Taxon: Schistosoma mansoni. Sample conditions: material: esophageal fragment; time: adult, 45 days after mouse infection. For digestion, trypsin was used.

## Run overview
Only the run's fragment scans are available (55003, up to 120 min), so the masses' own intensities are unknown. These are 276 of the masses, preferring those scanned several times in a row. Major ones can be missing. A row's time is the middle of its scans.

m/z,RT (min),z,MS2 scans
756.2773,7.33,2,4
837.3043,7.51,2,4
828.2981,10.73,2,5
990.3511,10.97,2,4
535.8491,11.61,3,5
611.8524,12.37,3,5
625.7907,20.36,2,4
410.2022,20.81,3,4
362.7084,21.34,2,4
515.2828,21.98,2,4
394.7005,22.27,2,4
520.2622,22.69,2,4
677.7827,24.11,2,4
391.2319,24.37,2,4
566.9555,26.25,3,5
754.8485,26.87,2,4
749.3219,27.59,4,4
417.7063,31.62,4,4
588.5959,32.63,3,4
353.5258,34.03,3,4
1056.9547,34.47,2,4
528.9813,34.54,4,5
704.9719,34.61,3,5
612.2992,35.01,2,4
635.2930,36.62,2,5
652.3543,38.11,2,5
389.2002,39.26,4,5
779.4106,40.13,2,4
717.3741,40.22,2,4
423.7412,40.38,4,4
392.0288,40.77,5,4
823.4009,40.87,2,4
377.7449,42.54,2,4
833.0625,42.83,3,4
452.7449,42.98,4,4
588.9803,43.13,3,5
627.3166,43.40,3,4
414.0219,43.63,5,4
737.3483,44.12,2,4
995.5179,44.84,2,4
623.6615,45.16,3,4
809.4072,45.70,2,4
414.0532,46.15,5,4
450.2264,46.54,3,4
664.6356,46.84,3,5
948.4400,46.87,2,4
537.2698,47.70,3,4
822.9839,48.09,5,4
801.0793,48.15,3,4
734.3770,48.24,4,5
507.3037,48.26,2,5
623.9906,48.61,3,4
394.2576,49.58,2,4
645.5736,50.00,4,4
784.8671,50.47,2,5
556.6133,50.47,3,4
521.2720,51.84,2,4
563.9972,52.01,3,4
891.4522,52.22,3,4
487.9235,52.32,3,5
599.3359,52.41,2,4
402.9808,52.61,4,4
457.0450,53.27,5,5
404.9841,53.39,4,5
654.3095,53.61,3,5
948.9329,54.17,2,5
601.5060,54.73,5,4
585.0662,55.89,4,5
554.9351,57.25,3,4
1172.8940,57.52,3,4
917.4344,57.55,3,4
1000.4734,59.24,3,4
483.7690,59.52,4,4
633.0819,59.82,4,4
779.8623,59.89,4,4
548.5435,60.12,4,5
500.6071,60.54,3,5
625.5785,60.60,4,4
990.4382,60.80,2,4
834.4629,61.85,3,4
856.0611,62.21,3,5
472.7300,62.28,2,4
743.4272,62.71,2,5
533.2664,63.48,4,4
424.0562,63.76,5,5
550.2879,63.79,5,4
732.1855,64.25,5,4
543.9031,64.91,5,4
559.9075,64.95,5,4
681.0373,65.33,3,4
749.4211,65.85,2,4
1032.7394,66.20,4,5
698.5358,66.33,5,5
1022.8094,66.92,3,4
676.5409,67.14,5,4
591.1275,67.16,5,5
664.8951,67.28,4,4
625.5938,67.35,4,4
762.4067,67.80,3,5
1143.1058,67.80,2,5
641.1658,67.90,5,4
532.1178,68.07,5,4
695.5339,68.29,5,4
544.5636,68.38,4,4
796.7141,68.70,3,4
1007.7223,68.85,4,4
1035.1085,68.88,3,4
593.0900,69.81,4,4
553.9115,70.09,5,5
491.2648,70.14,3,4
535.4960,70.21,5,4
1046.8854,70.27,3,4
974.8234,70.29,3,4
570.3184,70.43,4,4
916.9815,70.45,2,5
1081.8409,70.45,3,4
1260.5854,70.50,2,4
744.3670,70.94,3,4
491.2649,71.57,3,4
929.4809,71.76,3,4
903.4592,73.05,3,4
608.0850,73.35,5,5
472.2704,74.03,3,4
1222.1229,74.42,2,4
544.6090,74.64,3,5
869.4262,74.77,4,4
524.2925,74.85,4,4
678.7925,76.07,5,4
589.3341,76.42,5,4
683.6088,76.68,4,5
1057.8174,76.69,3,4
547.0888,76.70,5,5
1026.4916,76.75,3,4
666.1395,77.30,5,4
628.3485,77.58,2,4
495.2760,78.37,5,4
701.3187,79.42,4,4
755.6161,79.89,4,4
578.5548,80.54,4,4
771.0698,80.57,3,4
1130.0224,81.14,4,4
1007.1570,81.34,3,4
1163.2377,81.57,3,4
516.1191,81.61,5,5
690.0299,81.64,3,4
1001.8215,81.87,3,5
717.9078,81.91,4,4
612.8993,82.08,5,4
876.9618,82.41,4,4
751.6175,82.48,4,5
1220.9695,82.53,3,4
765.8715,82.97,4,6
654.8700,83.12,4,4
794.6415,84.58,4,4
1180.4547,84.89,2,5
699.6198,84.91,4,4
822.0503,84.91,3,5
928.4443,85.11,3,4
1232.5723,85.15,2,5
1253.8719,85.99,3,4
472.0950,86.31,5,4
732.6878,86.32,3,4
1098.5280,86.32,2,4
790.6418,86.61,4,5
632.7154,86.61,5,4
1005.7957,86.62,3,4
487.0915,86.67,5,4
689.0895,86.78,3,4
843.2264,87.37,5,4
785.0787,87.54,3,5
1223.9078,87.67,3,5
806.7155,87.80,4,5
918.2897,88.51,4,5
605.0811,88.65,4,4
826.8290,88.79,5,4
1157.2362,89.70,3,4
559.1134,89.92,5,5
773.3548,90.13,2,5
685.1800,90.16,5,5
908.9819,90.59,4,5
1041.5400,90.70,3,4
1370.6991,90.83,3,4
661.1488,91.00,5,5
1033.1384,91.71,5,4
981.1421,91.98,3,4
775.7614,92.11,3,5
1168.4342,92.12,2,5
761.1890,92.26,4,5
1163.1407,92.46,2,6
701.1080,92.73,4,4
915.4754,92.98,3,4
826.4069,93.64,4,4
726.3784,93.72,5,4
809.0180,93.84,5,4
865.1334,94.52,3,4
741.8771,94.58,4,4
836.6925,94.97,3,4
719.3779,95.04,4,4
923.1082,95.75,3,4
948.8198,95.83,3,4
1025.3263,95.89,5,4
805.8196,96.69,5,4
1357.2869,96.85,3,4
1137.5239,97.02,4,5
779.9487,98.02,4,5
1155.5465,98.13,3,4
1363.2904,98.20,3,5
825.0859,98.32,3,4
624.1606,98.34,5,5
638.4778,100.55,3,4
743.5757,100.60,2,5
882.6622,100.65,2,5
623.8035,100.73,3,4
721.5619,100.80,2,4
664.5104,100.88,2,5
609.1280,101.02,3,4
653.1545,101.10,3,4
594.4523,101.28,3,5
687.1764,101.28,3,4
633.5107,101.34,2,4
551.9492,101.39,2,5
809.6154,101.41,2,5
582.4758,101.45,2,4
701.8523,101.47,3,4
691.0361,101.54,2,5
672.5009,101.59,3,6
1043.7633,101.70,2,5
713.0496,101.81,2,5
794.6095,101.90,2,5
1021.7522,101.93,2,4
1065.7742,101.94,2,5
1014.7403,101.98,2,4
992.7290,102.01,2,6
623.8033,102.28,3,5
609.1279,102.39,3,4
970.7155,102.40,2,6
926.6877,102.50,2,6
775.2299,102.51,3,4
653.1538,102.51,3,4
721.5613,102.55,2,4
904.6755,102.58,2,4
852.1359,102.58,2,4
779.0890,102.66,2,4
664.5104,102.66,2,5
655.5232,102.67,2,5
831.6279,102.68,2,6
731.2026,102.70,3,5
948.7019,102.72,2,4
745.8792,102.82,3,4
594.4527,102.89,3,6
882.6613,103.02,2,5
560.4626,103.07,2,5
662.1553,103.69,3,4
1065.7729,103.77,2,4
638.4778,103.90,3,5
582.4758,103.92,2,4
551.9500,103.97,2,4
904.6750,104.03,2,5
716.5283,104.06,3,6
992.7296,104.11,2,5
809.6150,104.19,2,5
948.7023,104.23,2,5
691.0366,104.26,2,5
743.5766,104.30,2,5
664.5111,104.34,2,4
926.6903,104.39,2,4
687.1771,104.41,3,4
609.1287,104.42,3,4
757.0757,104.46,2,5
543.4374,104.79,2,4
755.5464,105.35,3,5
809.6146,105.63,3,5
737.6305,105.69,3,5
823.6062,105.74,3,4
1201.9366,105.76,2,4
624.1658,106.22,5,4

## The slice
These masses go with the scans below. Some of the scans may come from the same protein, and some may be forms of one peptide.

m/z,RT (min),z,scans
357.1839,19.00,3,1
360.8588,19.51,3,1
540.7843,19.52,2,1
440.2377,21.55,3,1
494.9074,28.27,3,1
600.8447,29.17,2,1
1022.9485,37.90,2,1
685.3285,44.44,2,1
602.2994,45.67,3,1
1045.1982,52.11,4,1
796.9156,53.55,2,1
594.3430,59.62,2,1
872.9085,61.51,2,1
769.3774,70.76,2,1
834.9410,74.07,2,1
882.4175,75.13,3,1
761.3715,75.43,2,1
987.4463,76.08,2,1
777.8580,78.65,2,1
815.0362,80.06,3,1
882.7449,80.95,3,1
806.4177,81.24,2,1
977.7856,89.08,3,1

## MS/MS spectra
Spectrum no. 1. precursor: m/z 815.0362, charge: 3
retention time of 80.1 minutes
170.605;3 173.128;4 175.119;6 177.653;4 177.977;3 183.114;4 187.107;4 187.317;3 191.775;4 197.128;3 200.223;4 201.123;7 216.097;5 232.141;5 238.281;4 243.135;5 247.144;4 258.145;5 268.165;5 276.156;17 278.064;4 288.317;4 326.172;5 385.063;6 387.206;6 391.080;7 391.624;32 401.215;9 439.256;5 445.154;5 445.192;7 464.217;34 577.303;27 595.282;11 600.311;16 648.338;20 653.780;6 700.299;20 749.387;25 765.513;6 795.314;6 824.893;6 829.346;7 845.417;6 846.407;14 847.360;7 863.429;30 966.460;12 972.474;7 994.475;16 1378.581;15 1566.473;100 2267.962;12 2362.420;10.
ID: C[+39.9949]PTKTEFSSLEDAMNTALGMEK, 35%
Source protein: a variant or close relative of Ferritin-2 heavy chain (SCM-2, P25320), if the peptide is right
Annotation: 276.156 y2; 464.217 y4; 577.303 y5; 648.338 y6; 749.387 y7; 863.429 y8; 994.475 y9; 700.299 b6; 847.360 b7; 1378.581 b12; 258.145 y2-H2O; 845.417 y8-H2O; 846.407 y8-NH3; 173.128 SL-CO internal; 183.114 SL-H2O internal; 201.123 SL internal; 216.097 NT internal; 243.135 LE internal; 445.192 SLED internal

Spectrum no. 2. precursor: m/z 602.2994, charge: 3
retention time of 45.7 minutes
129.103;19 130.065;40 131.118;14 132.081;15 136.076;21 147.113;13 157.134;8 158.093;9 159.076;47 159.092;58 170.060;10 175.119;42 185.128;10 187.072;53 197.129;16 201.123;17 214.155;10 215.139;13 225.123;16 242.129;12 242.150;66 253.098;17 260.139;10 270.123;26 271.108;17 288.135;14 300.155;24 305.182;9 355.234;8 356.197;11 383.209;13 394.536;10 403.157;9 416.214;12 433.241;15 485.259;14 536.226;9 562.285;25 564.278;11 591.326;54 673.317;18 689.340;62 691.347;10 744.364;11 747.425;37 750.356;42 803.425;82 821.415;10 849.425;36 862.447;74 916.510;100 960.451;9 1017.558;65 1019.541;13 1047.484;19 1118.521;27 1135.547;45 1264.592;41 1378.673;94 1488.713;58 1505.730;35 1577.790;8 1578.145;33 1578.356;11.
ID: DALQLEASDDRPTFAR, 99%
Source protein: Cell polarity protein (A0A3Q0KF97)
Annotation: 175.119 y1; 591.326 y5; 747.425 y6; 862.447 y7; 1135.547 y10; 1264.592 y11; 689.340 y12²⁺; 1505.730 y13; 187.072 b2; 300.155 b3; 158.093 y1-NH3; 960.451 y8-NH3; 1047.484 y9-NH3; 1118.521 y10-NH3; 1488.713 y13-NH3; 744.364 y13-H2O²⁺; 159.076 a2; 355.234 LQL internal

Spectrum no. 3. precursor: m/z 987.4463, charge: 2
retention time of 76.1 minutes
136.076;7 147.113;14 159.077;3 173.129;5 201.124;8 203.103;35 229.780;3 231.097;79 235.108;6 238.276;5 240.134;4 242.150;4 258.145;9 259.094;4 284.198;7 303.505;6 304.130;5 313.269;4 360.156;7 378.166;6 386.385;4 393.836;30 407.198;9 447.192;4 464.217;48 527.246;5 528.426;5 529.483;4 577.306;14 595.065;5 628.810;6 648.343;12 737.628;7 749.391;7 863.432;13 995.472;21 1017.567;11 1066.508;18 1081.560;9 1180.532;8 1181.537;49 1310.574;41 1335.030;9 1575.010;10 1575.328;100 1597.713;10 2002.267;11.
ID: TEFSSLEDAMNTALGMEK, 99%
Source protein: Ferritin-2 heavy chain (SCM-2, P25320)
Annotation: 147.113 y1; 407.198 y3; 464.217 y4; 577.306 y5; 648.343 y6; 749.391 y7; 863.432 y8; 1180.532 y11; 231.097 b2; 378.166 b3; 258.145 y2-H2O; 360.156 b3-H2O; 447.192 b4-H2O; 203.103 a2; 242.150 ALG internal

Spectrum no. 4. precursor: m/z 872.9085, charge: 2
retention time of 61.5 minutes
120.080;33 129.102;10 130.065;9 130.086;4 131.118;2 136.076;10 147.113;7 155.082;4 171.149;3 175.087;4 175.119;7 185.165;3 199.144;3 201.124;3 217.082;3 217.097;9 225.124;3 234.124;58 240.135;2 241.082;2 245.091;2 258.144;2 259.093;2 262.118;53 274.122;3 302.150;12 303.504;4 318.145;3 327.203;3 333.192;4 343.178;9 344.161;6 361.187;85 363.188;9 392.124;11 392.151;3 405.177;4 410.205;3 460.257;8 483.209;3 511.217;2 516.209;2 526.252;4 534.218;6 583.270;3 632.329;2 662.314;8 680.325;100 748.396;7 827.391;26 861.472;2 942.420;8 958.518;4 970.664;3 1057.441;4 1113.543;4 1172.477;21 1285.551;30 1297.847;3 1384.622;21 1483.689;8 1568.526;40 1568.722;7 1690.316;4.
ID: NFVVIDDDFPGYSEK, 99%
Source protein: Hypoxanthine-guanine phosphoribosyltransferase,putative (G4LWQ1)
Annotation: 147.113 y1; 363.188 y3; 526.252 y4; 583.270 y5; 680.325 y6; 827.391 y7; 942.420 y8; 1057.441 y9; 1172.477 y10; 1285.551 y11; 1384.622 y12; 1483.689 y13; 262.118 b2; 361.187 b3; 460.257 b4; 129.102 y1-H2O; 130.086 y1-NH3; 258.144 y2-H2O; 662.314 y6-H2O; 245.091 b2-NH3; 343.178 b3-H2O; 344.161 b3-NH3; 234.124 a2; 333.192 a3; 155.082 PG internal; 171.149 VV-CO internal; 199.144 VV internal; 217.082 SE internal; 302.150 FPG internal; 318.145 PGY internal; 405.177 PGYS internal; 534.218 PGYSE internal; 120.080 Imm-F; 136.076 Imm-Y

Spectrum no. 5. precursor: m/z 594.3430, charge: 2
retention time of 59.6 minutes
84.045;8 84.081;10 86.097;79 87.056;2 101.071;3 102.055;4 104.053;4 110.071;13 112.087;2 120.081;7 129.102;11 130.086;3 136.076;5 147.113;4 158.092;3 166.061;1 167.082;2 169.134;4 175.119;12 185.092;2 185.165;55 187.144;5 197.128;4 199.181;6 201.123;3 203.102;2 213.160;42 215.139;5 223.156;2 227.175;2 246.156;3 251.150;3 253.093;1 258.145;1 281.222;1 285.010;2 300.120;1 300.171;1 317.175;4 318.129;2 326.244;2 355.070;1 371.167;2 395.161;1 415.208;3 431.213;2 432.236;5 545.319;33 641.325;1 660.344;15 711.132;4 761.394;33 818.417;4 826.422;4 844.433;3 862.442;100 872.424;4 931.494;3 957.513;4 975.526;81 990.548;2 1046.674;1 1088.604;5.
ID: VLITTDLWAR, 99%
Source protein: RNA helicase (G4VEF4)
Annotation: 175.119 y1; 246.156 y2; 432.236 y3; 545.319 y4; 660.344 y5; 761.394 y6; 862.442 y7; 975.526 y8; 1088.604 y9; 213.160 b2; 326.244 b3; 158.092 y1-NH3; 415.208 y3-NH3; 844.433 y7-H2O; 957.513 y8-H2O; 185.165 a2; 185.092 TT-H2O internal; 187.144 IT-CO internal; 197.128 IT-H2O internal; 199.181 LI-CO internal; 203.102 TT internal; 215.139 IT internal; 227.175 LI internal; 300.120 TTD-H2O internal; 300.171 LW internal; 318.129 TTD internal; 431.213 ITTD internal; 86.097 Imm-L/I; 112.087 Imm-R-NH3

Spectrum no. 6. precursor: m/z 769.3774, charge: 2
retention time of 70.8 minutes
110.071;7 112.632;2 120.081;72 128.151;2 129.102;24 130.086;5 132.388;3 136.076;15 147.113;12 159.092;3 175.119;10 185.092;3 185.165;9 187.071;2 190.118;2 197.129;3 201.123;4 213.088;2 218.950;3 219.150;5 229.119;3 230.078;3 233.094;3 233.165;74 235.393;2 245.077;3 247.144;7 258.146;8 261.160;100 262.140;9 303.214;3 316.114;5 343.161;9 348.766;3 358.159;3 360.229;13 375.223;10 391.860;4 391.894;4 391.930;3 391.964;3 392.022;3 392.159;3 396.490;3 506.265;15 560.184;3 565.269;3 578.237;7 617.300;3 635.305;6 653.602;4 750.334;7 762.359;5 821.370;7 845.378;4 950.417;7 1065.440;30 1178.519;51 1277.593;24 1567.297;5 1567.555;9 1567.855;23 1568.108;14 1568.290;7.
ID: LFVLDEADEMLDK, 99%
Source protein: RNA helicase (G4VEF4)
Annotation: 147.113 y1; 262.140 y2; 375.223 y3; 506.265 y4; 635.305 y5; 750.334 y6; 821.370 y7; 950.417 y8; 1065.440 y9; 1178.519 y10; 1277.593 y11; 261.160 b2; 360.229 b3; 129.102 y1-H2O; 130.086 y1-NH3; 617.300 y5-H2O; 233.165 a2; 187.071 AD internal; 201.123 LD-CO internal; 219.150 FV-CO internal; 229.119 LD internal; 245.077 DE internal; 247.144 FV internal; 316.114 DEA internal; 358.159 LDE internal; 120.081 Imm-F

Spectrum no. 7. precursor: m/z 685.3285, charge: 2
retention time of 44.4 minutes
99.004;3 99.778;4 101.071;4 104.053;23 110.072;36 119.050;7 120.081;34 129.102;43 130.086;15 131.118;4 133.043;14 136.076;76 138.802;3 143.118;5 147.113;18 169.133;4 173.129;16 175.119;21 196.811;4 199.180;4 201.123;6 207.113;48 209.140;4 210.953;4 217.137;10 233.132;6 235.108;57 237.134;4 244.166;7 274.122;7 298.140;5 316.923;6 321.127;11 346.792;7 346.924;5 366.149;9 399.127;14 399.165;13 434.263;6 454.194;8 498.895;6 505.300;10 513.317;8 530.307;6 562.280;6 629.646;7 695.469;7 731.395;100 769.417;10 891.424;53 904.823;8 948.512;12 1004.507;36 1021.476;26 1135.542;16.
ID: YAMLC[+57.0215]PEASSIK, 99%
Source protein: DUF4206 domain-containing protein (G4VNP8)
Annotation: 147.113 y1; 434.263 y4; 505.300 y5; 731.395 y7; 891.424 y8; 1004.507 y9; 1135.542 y10; 235.108 b2; 366.149 b3; 129.102 y1-H2O; 130.086 y1-NH3; 207.113 a2; 173.129 SI-CO internal; 201.123 SI internal; 274.122 LC[+57.0215] internal; 298.140 PEA internal; 104.053 Imm-M; 133.043 Imm-C(cam); 136.076 Imm-Y

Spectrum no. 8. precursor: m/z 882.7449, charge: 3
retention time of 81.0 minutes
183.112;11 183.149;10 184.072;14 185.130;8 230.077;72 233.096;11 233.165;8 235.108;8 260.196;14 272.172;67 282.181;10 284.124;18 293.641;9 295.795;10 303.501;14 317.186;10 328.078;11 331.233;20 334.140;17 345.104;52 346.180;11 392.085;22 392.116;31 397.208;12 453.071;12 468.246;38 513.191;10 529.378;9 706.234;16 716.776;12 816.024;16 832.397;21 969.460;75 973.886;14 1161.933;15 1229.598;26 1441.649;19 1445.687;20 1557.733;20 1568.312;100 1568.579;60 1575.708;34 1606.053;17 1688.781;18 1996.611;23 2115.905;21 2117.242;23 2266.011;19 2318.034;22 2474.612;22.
ID: NN[+0.9840]DPALADFIESEFLHEQEDAIK, 50%; else N[+0.9840]NDPALADFIESEFLHEQEDAIK, 40%
Source protein: Ferritin-2 heavy chain (SCM-2, P25320)
Annotation (top candidate): 260.196 y2; 331.233 y3; 832.397 y7; 969.460 y8; 1229.598 y10; 1445.687 y12; 230.077 b2; 345.104 b3; 513.191 b5; 328.078 b3-NH3; 282.181 PAL internal; 284.124 DPA internal; 334.140 ADF internal; 397.208 DPAL internal; 468.246 PALAD internal

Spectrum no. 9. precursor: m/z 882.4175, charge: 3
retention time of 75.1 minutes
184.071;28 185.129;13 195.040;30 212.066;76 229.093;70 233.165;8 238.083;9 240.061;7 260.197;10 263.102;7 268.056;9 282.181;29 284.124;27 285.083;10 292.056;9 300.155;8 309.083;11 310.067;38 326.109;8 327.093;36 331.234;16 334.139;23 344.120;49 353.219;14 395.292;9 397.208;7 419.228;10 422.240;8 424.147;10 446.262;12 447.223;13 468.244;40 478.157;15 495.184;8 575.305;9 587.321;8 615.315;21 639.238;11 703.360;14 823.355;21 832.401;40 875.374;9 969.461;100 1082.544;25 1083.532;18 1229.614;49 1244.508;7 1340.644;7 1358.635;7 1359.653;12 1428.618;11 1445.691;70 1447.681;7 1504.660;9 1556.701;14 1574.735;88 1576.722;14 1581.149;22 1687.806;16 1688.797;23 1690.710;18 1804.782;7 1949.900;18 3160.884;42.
ID: NNDPALADFIESEFLHEQEDAIK, 99%
Source protein: Ferritin-2 heavy chain (SCM-2, P25320)
Annotation: 260.197 y2; 331.234 y3; 446.262 y4; 575.305 y5; 703.360 y6; 832.401 y7; 969.461 y8; 1082.544 y9; 1229.614 y10; 615.315 y10²⁺; 1445.691 y12; 1574.735 y13; 1687.806 y14; 1949.900 y16; 229.093 b2; 344.120 b3; 1340.644 y11-H2O; 1556.701 y13-H2O; 212.066 b2-NH3; 326.109 b3-H2O; 327.093 b3-NH3; 424.147 b4-NH3; 495.184 b5-NH3; 185.129 AL internal; 263.102 DF internal; 282.181 PAL internal; 284.124 DPA internal; 300.155 LAD internal; 334.139 ADF internal; 353.219 PALA internal; 397.208 DPAL internal; 447.223 LADF internal; 468.244 PALAD internal; 1688.797 y14 13C

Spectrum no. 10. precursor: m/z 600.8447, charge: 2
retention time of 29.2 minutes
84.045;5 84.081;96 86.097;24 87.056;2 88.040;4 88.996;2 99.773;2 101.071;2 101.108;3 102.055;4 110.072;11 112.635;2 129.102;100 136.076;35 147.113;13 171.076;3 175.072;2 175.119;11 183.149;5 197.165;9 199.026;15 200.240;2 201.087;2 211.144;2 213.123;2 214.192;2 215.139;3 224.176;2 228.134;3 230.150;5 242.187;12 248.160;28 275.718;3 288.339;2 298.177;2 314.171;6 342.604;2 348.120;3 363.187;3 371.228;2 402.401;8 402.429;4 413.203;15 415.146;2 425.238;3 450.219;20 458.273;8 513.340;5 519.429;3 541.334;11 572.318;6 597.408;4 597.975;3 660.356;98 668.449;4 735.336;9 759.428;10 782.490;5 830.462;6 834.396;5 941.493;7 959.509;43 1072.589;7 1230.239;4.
ID: KIEAVPISDTK, 99%
Source protein: peptidylprolyl isomerase (A0A3Q0KHB7)
Annotation: 147.113 y1; 248.160 y2; 363.187 y3; 450.219 y4; 660.356 y6; 759.428 y7; 830.462 y8; 959.509 y9; 1072.589 y10; 242.187 b2; 371.228 b3; 541.334 b5; 129.102 y1-H2O; 230.150 y2-H2O; 941.493 y9-H2O; 224.176 b2-H2O; 425.238 b4-NH3; 101.108 a1; 214.192 a2; 513.340 a5; 183.149 PI-CO internal; 201.087 EA internal; 211.144 PI internal; 298.177 PIS internal; 314.171 IEA internal; 413.203 PISD internal; 84.045 Imm-E-H2O; 84.081 Imm-K-NH3; 86.097 Imm-L/I; 88.040 Imm-D; 102.055 Imm-E

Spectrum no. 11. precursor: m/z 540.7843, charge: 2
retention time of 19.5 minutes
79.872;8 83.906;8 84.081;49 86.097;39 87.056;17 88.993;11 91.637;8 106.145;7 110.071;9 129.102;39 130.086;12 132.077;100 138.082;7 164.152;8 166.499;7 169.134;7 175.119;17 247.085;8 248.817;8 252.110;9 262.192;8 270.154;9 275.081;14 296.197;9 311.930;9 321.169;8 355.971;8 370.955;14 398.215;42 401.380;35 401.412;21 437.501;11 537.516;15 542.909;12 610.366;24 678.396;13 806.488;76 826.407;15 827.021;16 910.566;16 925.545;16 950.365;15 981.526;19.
ID: NC[+57.0215]PVVIHNK, 90%
Source protein: DUF4206 domain-containing protein (G4VNP8)
Annotation: 398.215 y3; 610.366 y5; 806.488 y7; 275.081 b2; 129.102 y1-H2O; 130.086 y1-NH3; 87.056 a1; 247.085 a2; 296.197 PVV internal; 84.081 Imm-K-NH3; 86.097 Imm-L/I; 110.071 Imm-H

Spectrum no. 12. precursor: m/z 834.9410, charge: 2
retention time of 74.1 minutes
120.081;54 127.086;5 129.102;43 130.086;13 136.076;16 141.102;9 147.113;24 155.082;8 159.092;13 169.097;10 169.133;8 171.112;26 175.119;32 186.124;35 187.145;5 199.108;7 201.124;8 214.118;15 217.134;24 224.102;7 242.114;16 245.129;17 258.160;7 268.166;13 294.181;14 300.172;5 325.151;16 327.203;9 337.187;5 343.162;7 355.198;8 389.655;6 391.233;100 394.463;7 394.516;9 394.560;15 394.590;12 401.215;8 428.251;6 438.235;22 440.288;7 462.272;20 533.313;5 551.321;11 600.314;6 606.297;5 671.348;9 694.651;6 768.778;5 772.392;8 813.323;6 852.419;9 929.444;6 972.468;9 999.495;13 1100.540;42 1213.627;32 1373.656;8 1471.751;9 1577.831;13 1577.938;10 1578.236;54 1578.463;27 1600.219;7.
ID: TPGSLLTFENFAPFK, 90%
Source protein: Nuclear pore membrane glycoprotein gp210-related (A0A3Q0KNR4)
Annotation: 147.113 y1; 294.181 y2; 391.233 y3; 462.272 y4; 852.419 y7; 999.495 y8; 1100.540 y9; 1213.627 y10; 199.108 b2; 343.162 b4; 129.102 y1-H2O; 130.086 y1-NH3; 325.151 b4-H2O; 438.235 b5-H2O; 551.321 b6-H2O; 171.112 a2; 127.086 PG-CO internal; 141.102 AP-CO internal; 155.082 PG internal; 169.097 AP internal; 201.124 SL internal; 217.134 PF-CO internal; 224.102 PGS-H2O internal; 242.114 PGS internal; 245.129 PF internal; 355.198 PGSL internal; 120.081 Imm-F

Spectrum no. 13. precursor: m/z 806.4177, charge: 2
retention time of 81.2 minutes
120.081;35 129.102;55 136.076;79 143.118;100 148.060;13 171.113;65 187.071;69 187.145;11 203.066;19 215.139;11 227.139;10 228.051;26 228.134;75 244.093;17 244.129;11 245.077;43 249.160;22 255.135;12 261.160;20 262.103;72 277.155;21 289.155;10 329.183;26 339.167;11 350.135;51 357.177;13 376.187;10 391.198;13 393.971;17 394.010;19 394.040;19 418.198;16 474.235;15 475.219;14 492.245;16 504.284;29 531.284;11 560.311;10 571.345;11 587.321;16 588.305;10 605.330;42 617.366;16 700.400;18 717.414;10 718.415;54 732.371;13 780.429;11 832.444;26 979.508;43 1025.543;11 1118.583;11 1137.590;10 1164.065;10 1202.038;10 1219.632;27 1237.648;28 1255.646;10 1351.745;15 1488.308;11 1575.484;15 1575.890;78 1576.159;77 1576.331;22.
ID: GLGEYLFDKLTLNE, 99%
Source protein: Ferritin-2 heavy chain (SCM-2, P25320)
Annotation: 148.060 y1; 262.103 y2; 717.414 y6; 832.444 y7; 979.508 y8; 1255.646 y10; 171.113 b2; 228.134 b3; 357.177 b4; 1237.648 b11; 244.093 y2-H2O; 245.077 y2-NH3; 339.167 b4-H2O; 1118.583 b10-H2O; 1219.632 b11-H2O; 143.118 a2; 329.183 a4; 187.071 GE internal; 187.145 LT-CO internal; 215.139 LT internal; 244.129 DK internal; 249.160 YL-CO internal; 261.160 LF internal; 277.155 YL internal; 350.135 GEY internal; 376.187 LFD internal; 391.198 FDK internal; 504.284 LFDK internal; 120.081 Imm-F; 136.076 Imm-Y

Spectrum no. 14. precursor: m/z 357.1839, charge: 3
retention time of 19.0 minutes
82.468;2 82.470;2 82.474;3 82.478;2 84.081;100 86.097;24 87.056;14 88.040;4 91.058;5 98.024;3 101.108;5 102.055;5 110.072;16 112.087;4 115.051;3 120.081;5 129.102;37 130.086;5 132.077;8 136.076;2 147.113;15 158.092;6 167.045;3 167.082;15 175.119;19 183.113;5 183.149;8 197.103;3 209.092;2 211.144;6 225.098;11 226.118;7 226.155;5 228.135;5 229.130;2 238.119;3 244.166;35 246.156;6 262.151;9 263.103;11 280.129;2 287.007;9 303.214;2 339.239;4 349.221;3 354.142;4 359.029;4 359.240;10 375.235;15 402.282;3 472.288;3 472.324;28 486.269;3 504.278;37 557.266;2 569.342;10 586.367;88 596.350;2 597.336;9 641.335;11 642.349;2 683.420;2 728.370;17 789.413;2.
ID: NQVSHELSR, 99%
Source protein: peptidylprolyl isomerase (A0A3Q0KHB7)
Annotation: 175.119 y1; 262.151 y2; 375.235 y3; 504.278 y4; 641.335 y5; 728.370 y6; 158.092 y1-NH3; 486.269 y4-H2O; 225.098 b2-H2O; 87.056 a1; 354.142 SHE internal; 86.097 Imm-L/I; 102.055 Imm-E; 110.072 Imm-H; 112.087 Imm-R-NH3

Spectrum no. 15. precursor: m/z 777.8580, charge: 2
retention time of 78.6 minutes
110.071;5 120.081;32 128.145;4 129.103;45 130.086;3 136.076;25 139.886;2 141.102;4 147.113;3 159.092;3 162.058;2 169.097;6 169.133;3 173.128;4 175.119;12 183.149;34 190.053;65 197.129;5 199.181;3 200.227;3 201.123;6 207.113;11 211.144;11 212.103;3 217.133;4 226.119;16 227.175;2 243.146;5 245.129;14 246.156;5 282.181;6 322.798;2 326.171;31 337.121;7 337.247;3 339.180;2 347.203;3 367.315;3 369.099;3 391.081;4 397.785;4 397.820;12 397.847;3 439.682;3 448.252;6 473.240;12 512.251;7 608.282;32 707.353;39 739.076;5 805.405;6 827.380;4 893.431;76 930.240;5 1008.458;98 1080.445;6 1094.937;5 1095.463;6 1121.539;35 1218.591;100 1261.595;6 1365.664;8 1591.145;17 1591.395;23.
ID: [+42.0106]-M[+15.9949]FPIDWVC[+57.0215]TTAR, 99%
Source protein: MARVEL domain-containing protein (c5980_g1_i1, A0A146MJ29)
Annotation: 175.119 y1; 246.156 y2; 347.203 y3; 448.252 y4; 608.282 y5; 707.353 y6; 893.431 y7; 1008.458 y8; 1121.539 y9; 1218.591 y10; 1365.664 y11; 190.053 b1; 337.121 b2; 162.058 a1; 183.149 PI-CO internal; 211.144 PI internal; 217.133 FP-CO internal; 245.129 FP internal; 326.171 PID internal; 473.240 FPID internal; 512.251 PIDW internal; 120.081 Imm-F; 159.092 Imm-W

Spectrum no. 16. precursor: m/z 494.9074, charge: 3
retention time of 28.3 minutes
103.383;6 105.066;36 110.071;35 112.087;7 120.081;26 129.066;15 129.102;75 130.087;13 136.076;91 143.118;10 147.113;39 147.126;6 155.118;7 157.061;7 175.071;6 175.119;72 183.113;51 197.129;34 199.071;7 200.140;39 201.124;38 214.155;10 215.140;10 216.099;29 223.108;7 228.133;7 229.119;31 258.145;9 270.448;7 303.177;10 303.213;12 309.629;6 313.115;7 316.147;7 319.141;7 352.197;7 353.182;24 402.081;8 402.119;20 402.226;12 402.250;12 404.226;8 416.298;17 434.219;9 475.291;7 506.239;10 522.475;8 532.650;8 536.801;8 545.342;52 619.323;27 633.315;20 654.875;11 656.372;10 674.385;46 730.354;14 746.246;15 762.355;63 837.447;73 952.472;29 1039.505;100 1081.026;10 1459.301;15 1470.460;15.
ID: LDSQSDYEEIKR, 99%
Source protein: Protein CASP (A0A3Q0KFQ7)
Annotation: 175.119 y1; 303.213 y2; 416.298 y3; 545.342 y4; 674.385 y5; 837.447 y6; 952.472 y7; 1039.505 y8; 229.119 b2; 316.147 b3; 200.140 y3-NH3²⁺; 656.372 y5-H2O; 201.124 a2; 216.099 SQ internal; 112.087 Imm-R-NH3; 136.076 Imm-Y

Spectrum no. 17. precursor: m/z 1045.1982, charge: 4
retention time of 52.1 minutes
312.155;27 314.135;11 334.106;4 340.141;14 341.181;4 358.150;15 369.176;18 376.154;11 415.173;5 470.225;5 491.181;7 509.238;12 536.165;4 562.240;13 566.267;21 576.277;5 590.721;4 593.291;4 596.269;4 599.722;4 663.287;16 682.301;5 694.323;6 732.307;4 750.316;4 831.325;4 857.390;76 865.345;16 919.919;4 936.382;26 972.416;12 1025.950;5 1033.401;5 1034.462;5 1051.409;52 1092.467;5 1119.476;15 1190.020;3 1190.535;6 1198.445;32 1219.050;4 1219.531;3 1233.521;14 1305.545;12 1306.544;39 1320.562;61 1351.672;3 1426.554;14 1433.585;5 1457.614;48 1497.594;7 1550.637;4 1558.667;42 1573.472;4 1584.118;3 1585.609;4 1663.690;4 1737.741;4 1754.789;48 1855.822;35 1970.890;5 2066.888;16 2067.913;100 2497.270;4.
ID: GYHGFTSDADM[+15.9949]LDASGTGPVDPDTPVTHSNFDYQGGNYR, 99%
Source protein: MARVEL domain-containing protein (c5980_g1_i1, A0A146MJ29)
Annotation: 509.238 y4; 566.267 y5; 694.323 y6; 857.390 y7; 972.416 y8; 1119.476 y9; 1233.521 y10; 1320.562 y11; 1457.614 y12; 1558.667 y13; 1754.789 y15; 1855.822 y16; 2067.913 y18; 1034.462 y18²⁺; 1190.020 y21²⁺; 358.150 b3; 415.173 b4; 562.240 b5; 663.287 b6; 750.316 b7; 865.345 b8; 936.382 b9; 1051.409 b10; 1198.445 b11; 599.722 b11²⁺; 1426.554 b13; 1497.594 b14; 1737.741 y15-NH3; 919.919 y16-NH3²⁺; 1025.950 y18-NH3²⁺; 340.141 b3-H2O; 732.307 b7-H2O; 1033.401 b10-H2O; 590.721 b11-H2O²⁺; 1433.585 b14-CH4SO; 312.155 PVD internal; 314.135 PDT internal; 334.106 ADM[+15.9949] internal; 369.176 GPVD internal; 376.154 DM[+15.9949]L internal; 491.181 DM[+15.9949]LD internal

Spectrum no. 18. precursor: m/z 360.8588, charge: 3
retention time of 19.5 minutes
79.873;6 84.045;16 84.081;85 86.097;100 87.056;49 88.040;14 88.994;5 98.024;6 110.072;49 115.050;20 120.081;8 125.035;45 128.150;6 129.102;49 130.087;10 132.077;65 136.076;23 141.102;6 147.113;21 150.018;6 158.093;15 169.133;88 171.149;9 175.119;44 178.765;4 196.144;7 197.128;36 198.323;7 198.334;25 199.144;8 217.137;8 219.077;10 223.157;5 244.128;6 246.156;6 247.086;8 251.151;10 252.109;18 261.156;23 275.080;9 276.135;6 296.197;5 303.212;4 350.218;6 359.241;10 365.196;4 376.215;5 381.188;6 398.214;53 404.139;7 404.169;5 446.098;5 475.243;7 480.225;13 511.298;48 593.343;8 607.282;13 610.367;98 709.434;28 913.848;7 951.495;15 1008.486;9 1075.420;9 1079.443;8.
The same neutral mass as scan 11, in a different charge state and at about the same time. Shared peaks include that scan's b2, y3 and y5.
ID: NC[+57.0215]PVVIHNK, 99%
Source protein: DUF4206 domain-containing protein (G4VNP8)
Annotation: 147.113 y1; 261.156 y2; 398.214 y3; 511.298 y4; 610.367 y5; 709.434 y6; 275.080 b2; 129.102 y1-H2O; 130.087 y1-NH3; 244.128 y2-NH3; 381.188 y3-NH3; 593.343 y5-NH3; 87.056 a1; 247.086 a2; 296.197 PVV internal; 350.218 VIH internal; 365.196 IHN internal; 84.081 Imm-K-NH3; 86.097 Imm-L/I; 110.072 Imm-H

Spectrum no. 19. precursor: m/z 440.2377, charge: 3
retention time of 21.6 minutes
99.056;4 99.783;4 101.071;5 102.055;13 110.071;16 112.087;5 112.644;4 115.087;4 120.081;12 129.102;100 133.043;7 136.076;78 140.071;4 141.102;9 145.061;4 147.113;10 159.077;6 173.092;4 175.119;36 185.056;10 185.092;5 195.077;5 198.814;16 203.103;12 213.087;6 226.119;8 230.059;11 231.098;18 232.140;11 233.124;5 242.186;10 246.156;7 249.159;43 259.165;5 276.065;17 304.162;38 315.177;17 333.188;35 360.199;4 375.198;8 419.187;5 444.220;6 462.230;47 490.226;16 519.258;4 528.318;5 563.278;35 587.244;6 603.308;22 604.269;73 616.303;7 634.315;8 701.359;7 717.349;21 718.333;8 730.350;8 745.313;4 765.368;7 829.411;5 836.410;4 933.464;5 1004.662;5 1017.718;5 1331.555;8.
ID: LKTEVNATETGR, 99%
Source protein: Protein CASP (A0A3Q0KFQ7)
Annotation: 175.119 y1; 232.140 y2; 333.188 y3; 462.230 y4; 563.278 y5; 634.315 y6; 603.308 y11²⁺; 242.186 b2; 315.177 y3-H2O; 444.220 y4-H2O; 616.303 y6-H2O; 730.350 y7-H2O; 829.411 y8-H2O; 102.055 Imm-E; 112.087 Imm-R-NH3
Apparently also in the isolation window: YLNDEAR, 2+, precursor 440.71. Ions: 246.156 y2; 375.198 y3; 490.226 y4; 604.269 y5; 717.349 y6

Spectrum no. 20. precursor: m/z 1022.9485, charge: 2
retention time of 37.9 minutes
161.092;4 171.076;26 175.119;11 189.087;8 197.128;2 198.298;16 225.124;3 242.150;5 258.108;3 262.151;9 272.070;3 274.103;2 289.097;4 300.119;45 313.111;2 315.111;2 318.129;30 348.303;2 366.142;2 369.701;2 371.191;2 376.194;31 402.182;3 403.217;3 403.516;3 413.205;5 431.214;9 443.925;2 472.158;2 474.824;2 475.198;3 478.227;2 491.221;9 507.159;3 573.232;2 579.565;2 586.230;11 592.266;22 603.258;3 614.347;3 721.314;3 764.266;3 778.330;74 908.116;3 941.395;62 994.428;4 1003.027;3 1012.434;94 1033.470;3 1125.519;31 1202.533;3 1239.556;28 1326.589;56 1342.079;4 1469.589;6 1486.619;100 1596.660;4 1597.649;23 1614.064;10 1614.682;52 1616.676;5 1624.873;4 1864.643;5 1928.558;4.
ID: STEIQC[+57.0215]SNLAYGETDNSR, 99%
Source protein: MARVEL domain-containing protein (c5980_g1_i1, A0A146MJ29)
Annotation: 175.119 y1; 262.151 y2; 376.194 y3; 491.221 y4; 592.266 y5; 721.314 y6; 778.330 y7; 941.395 y8; 1012.434 y9; 1125.519 y10; 1239.556 y11; 1326.589 y12; 1486.619 y13; 1614.682 y14; 189.087 b2; 318.129 b3; 431.214 b4; 1033.470 b9; 994.428 y9-H2O; 1469.589 y13-NH3; 1596.660 y14-H2O; 1597.649 y14-NH3; 171.076 b2-H2O; 300.119 b3-H2O; 413.205 b4-H2O; 161.092 a2; 403.217 a4; 242.150 IQ internal; 289.097 QC[+57.0215] internal; 371.191 EIQ internal; 402.182 IQC[+57.0215] internal; 475.198 C[+57.0215]SNL internal

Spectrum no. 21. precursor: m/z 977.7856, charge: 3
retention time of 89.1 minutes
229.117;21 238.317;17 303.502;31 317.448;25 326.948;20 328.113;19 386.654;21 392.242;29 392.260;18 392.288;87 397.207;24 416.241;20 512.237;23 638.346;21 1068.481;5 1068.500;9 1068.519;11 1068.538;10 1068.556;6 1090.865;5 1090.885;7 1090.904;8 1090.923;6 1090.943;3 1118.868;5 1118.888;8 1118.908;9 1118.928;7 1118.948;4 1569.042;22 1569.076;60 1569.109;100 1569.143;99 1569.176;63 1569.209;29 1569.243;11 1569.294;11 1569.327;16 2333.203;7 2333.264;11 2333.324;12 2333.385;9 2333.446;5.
ID: DPDIAEVYFPGWGETWSIENLDSYK, 60%
Source protein: Phosphatidylcholine-sterol acyltransferase (Lecithin-cholesterol acyltransferase)/ Phospholipase A (A0A3Q0KSH1), if the peptide is right
Annotation: 397.207 y3; 1068.519 y9; 328.113 b3; 512.237 b5

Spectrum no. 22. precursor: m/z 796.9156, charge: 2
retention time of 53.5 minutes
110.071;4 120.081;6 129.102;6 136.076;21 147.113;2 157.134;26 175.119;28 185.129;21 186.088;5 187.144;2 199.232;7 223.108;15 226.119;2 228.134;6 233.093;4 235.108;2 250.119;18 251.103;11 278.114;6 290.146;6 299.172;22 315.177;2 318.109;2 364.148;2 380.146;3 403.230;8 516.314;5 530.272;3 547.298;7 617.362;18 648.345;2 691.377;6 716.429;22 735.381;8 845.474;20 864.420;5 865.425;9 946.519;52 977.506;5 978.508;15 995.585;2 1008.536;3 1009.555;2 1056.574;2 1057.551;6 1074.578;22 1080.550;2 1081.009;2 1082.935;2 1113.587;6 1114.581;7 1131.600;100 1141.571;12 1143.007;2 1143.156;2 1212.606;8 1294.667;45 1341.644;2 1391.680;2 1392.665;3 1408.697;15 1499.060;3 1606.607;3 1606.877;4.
ID: ALNYGQTEVTLLDR, 99%
Source protein: Nuclear pore membrane glycoprotein gp210-related (A0A3Q0KNR4)
Annotation: 175.119 y1; 290.146 y2; 403.230 y3; 516.314 y4; 617.362 y5; 716.429 y6; 845.474 y7; 946.519 y8; 1074.578 y9; 1131.600 y10; 1294.667 y11; 1408.697 y12; 185.129 b2; 299.172 b3; 1056.574 y9-H2O; 1057.551 y9-NH3; 1113.587 y10-H2O; 1114.581 y10-NH3; 1391.680 y12-NH3; 157.134 a2; 186.088 GQ internal; 228.134 LN internal; 250.119 NY-CO internal; 278.114 NY internal; 136.076 Imm-Y
Apparently also in the isolation window: SYEAYLESTPQFR, 2+, precursor 795.88. Ions: 251.103 b2; 380.146 b3; 547.298 y4; 648.345 y5; 735.381 y6; 864.420 y7; 977.506 y8

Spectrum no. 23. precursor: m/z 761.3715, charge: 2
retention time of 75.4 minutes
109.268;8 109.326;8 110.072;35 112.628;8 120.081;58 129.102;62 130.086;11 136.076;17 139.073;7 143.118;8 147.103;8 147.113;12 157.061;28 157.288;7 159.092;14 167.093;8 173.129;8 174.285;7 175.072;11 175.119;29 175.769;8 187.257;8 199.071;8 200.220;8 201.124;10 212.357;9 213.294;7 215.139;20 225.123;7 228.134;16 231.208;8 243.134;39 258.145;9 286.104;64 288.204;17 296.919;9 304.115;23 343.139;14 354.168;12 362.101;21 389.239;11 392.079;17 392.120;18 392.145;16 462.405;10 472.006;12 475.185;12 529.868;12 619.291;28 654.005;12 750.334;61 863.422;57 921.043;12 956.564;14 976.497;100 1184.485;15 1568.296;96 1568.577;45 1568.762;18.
ID: SSELELLMDDLEK, 99%
Source protein: Protein CASP (A0A3Q0KFQ7)
Annotation: 147.113 y1; 389.239 y3; 619.291 y5; 750.334 y6; 863.422 y7; 976.497 y8; 175.072 b2; 304.115 b3; 129.102 y1-H2O; 130.086 y1-NH3; 258.145 y2-H2O; 157.061 b2-H2O; 286.104 b3-H2O; 362.101 MDD internal; 475.185 LMDD internal

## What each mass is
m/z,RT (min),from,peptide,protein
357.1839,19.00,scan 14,NQVSHELSR,peptidylprolyl isomerase (A0A3Q0KHB7)
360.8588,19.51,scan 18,NC[+57.0215]PVVIHNK,DUF4206 domain-containing protein (G4VNP8)
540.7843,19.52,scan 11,NC[+57.0215]PVVIHNK,DUF4206 domain-containing protein (G4VNP8)
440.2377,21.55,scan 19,LKTEVNATETGR,Protein CASP (A0A3Q0KFQ7)
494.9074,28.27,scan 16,LDSQSDYEEIKR,Protein CASP (A0A3Q0KFQ7)
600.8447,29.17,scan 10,KIEAVPISDTK,peptidylprolyl isomerase (A0A3Q0KHB7)
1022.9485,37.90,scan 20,STEIQC[+57.0215]SNLAYGETDNSR,MARVEL domain-containing protein (A0A146MJ29)
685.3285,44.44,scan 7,YAMLC[+57.0215]PEASSIK,DUF4206 domain-containing protein (G4VNP8)
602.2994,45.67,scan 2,DALQLEASDDRPTFAR,Cell polarity protein (A0A3Q0KF97)
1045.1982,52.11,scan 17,GYHGFTSDADM[+15.9949]LDASGTGPVDPDTPVTHSNFDYQGGNYR,MARVEL domain-containing protein (A0A146MJ29)
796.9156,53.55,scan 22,ALNYGQTEVTLLDR,Nuclear pore membrane glycoprotein gp210-related (A0A3Q0KNR4)
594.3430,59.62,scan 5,VLITTDLWAR,RNA helicase (G4VEF4)
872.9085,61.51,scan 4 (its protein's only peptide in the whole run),NFVVIDDDFPGYSEK,"Hypoxanthine-guanine phosphoribosyltransferase,putative (G4LWQ1) (rests on one peptide)"
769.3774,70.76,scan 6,LFVLDEADEMLDK,RNA helicase (G4VEF4)
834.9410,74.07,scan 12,TPGSLLTFENFAPFK,Nuclear pore membrane glycoprotein gp210-related (A0A3Q0KNR4)
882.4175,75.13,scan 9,NNDPALADFIESEFLHEQEDAIK,SCM-2
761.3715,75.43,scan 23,SSELELLMDDLEK,Protein CASP (A0A3Q0KFQ7)
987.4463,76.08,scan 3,TEFSSLEDAMNTALGMEK,SCM-2
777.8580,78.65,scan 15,[+42.0106]-M[+15.9949]FPIDWVC[+57.0215]TTAR,MARVEL domain-containing protein (A0A146MJ29)
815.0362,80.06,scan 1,C[+39.9949]PTKTEFSSLEDAMNTALGMEK (only a guess),"a variant or close relative of SCM-2, if the peptide is right"
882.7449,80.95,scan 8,NN[+0.9840]DPALADFIESEFLHEQEDAIK (site uncertain),SCM-2
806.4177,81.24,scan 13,GLGEYLFDKLTLNE,SCM-2
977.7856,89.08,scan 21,DPDIAEVYFPGWGETWSIENLDSYK (uncertain),"Phosphatidylcholine-sterol acyltransferase (Lecithin-cholesterol acyltransferase)/ Phospholipase A (A0A3Q0KSH1), if the peptide is right"

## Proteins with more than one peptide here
- Scans 3, 8, 9 and 13: 3 peptides of Ferritin-2 heavy chain (SCM-2, P25320). These scans cover residues 89-106, 122-144 and 159-172 of its 172 residues. Scan 1 may belong here too.
- Scans 5 and 6: 2 peptides of RNA helicase (G4VEF4). These scans cover residues 173-185 and 320-329 of its 401 residues.
- Scans 7, 11 and 18: 2 peptides of DUF4206 domain-containing protein (G4VNP8). These scans cover residues 143-151 and 357-368 of its 440 residues.
- Scans 10 and 14: 2 peptides of peptidylprolyl isomerase (A0A3Q0KHB7). These scans cover residues 153-163 and 656-664 of its 1215 residues.
- Scans 12 and 22: 2 peptides of Nuclear pore membrane glycoprotein gp210-related (A0A3Q0KNR4). These scans cover residues 265-278 and 1985-1999 of its 2492 residues.
- Scans 15, 17 and 20: 3 peptides of MARVEL domain-containing protein (c5980_g1_i1, A0A146MJ29). These scans cover residues 1-12 and 167-223 of its 240 residues.
- Scans 16, 19 and 23: 3 peptides of Protein CASP (A0A3Q0KFQ7). These scans cover residues 225-249 and 346-357 of its 688 residues.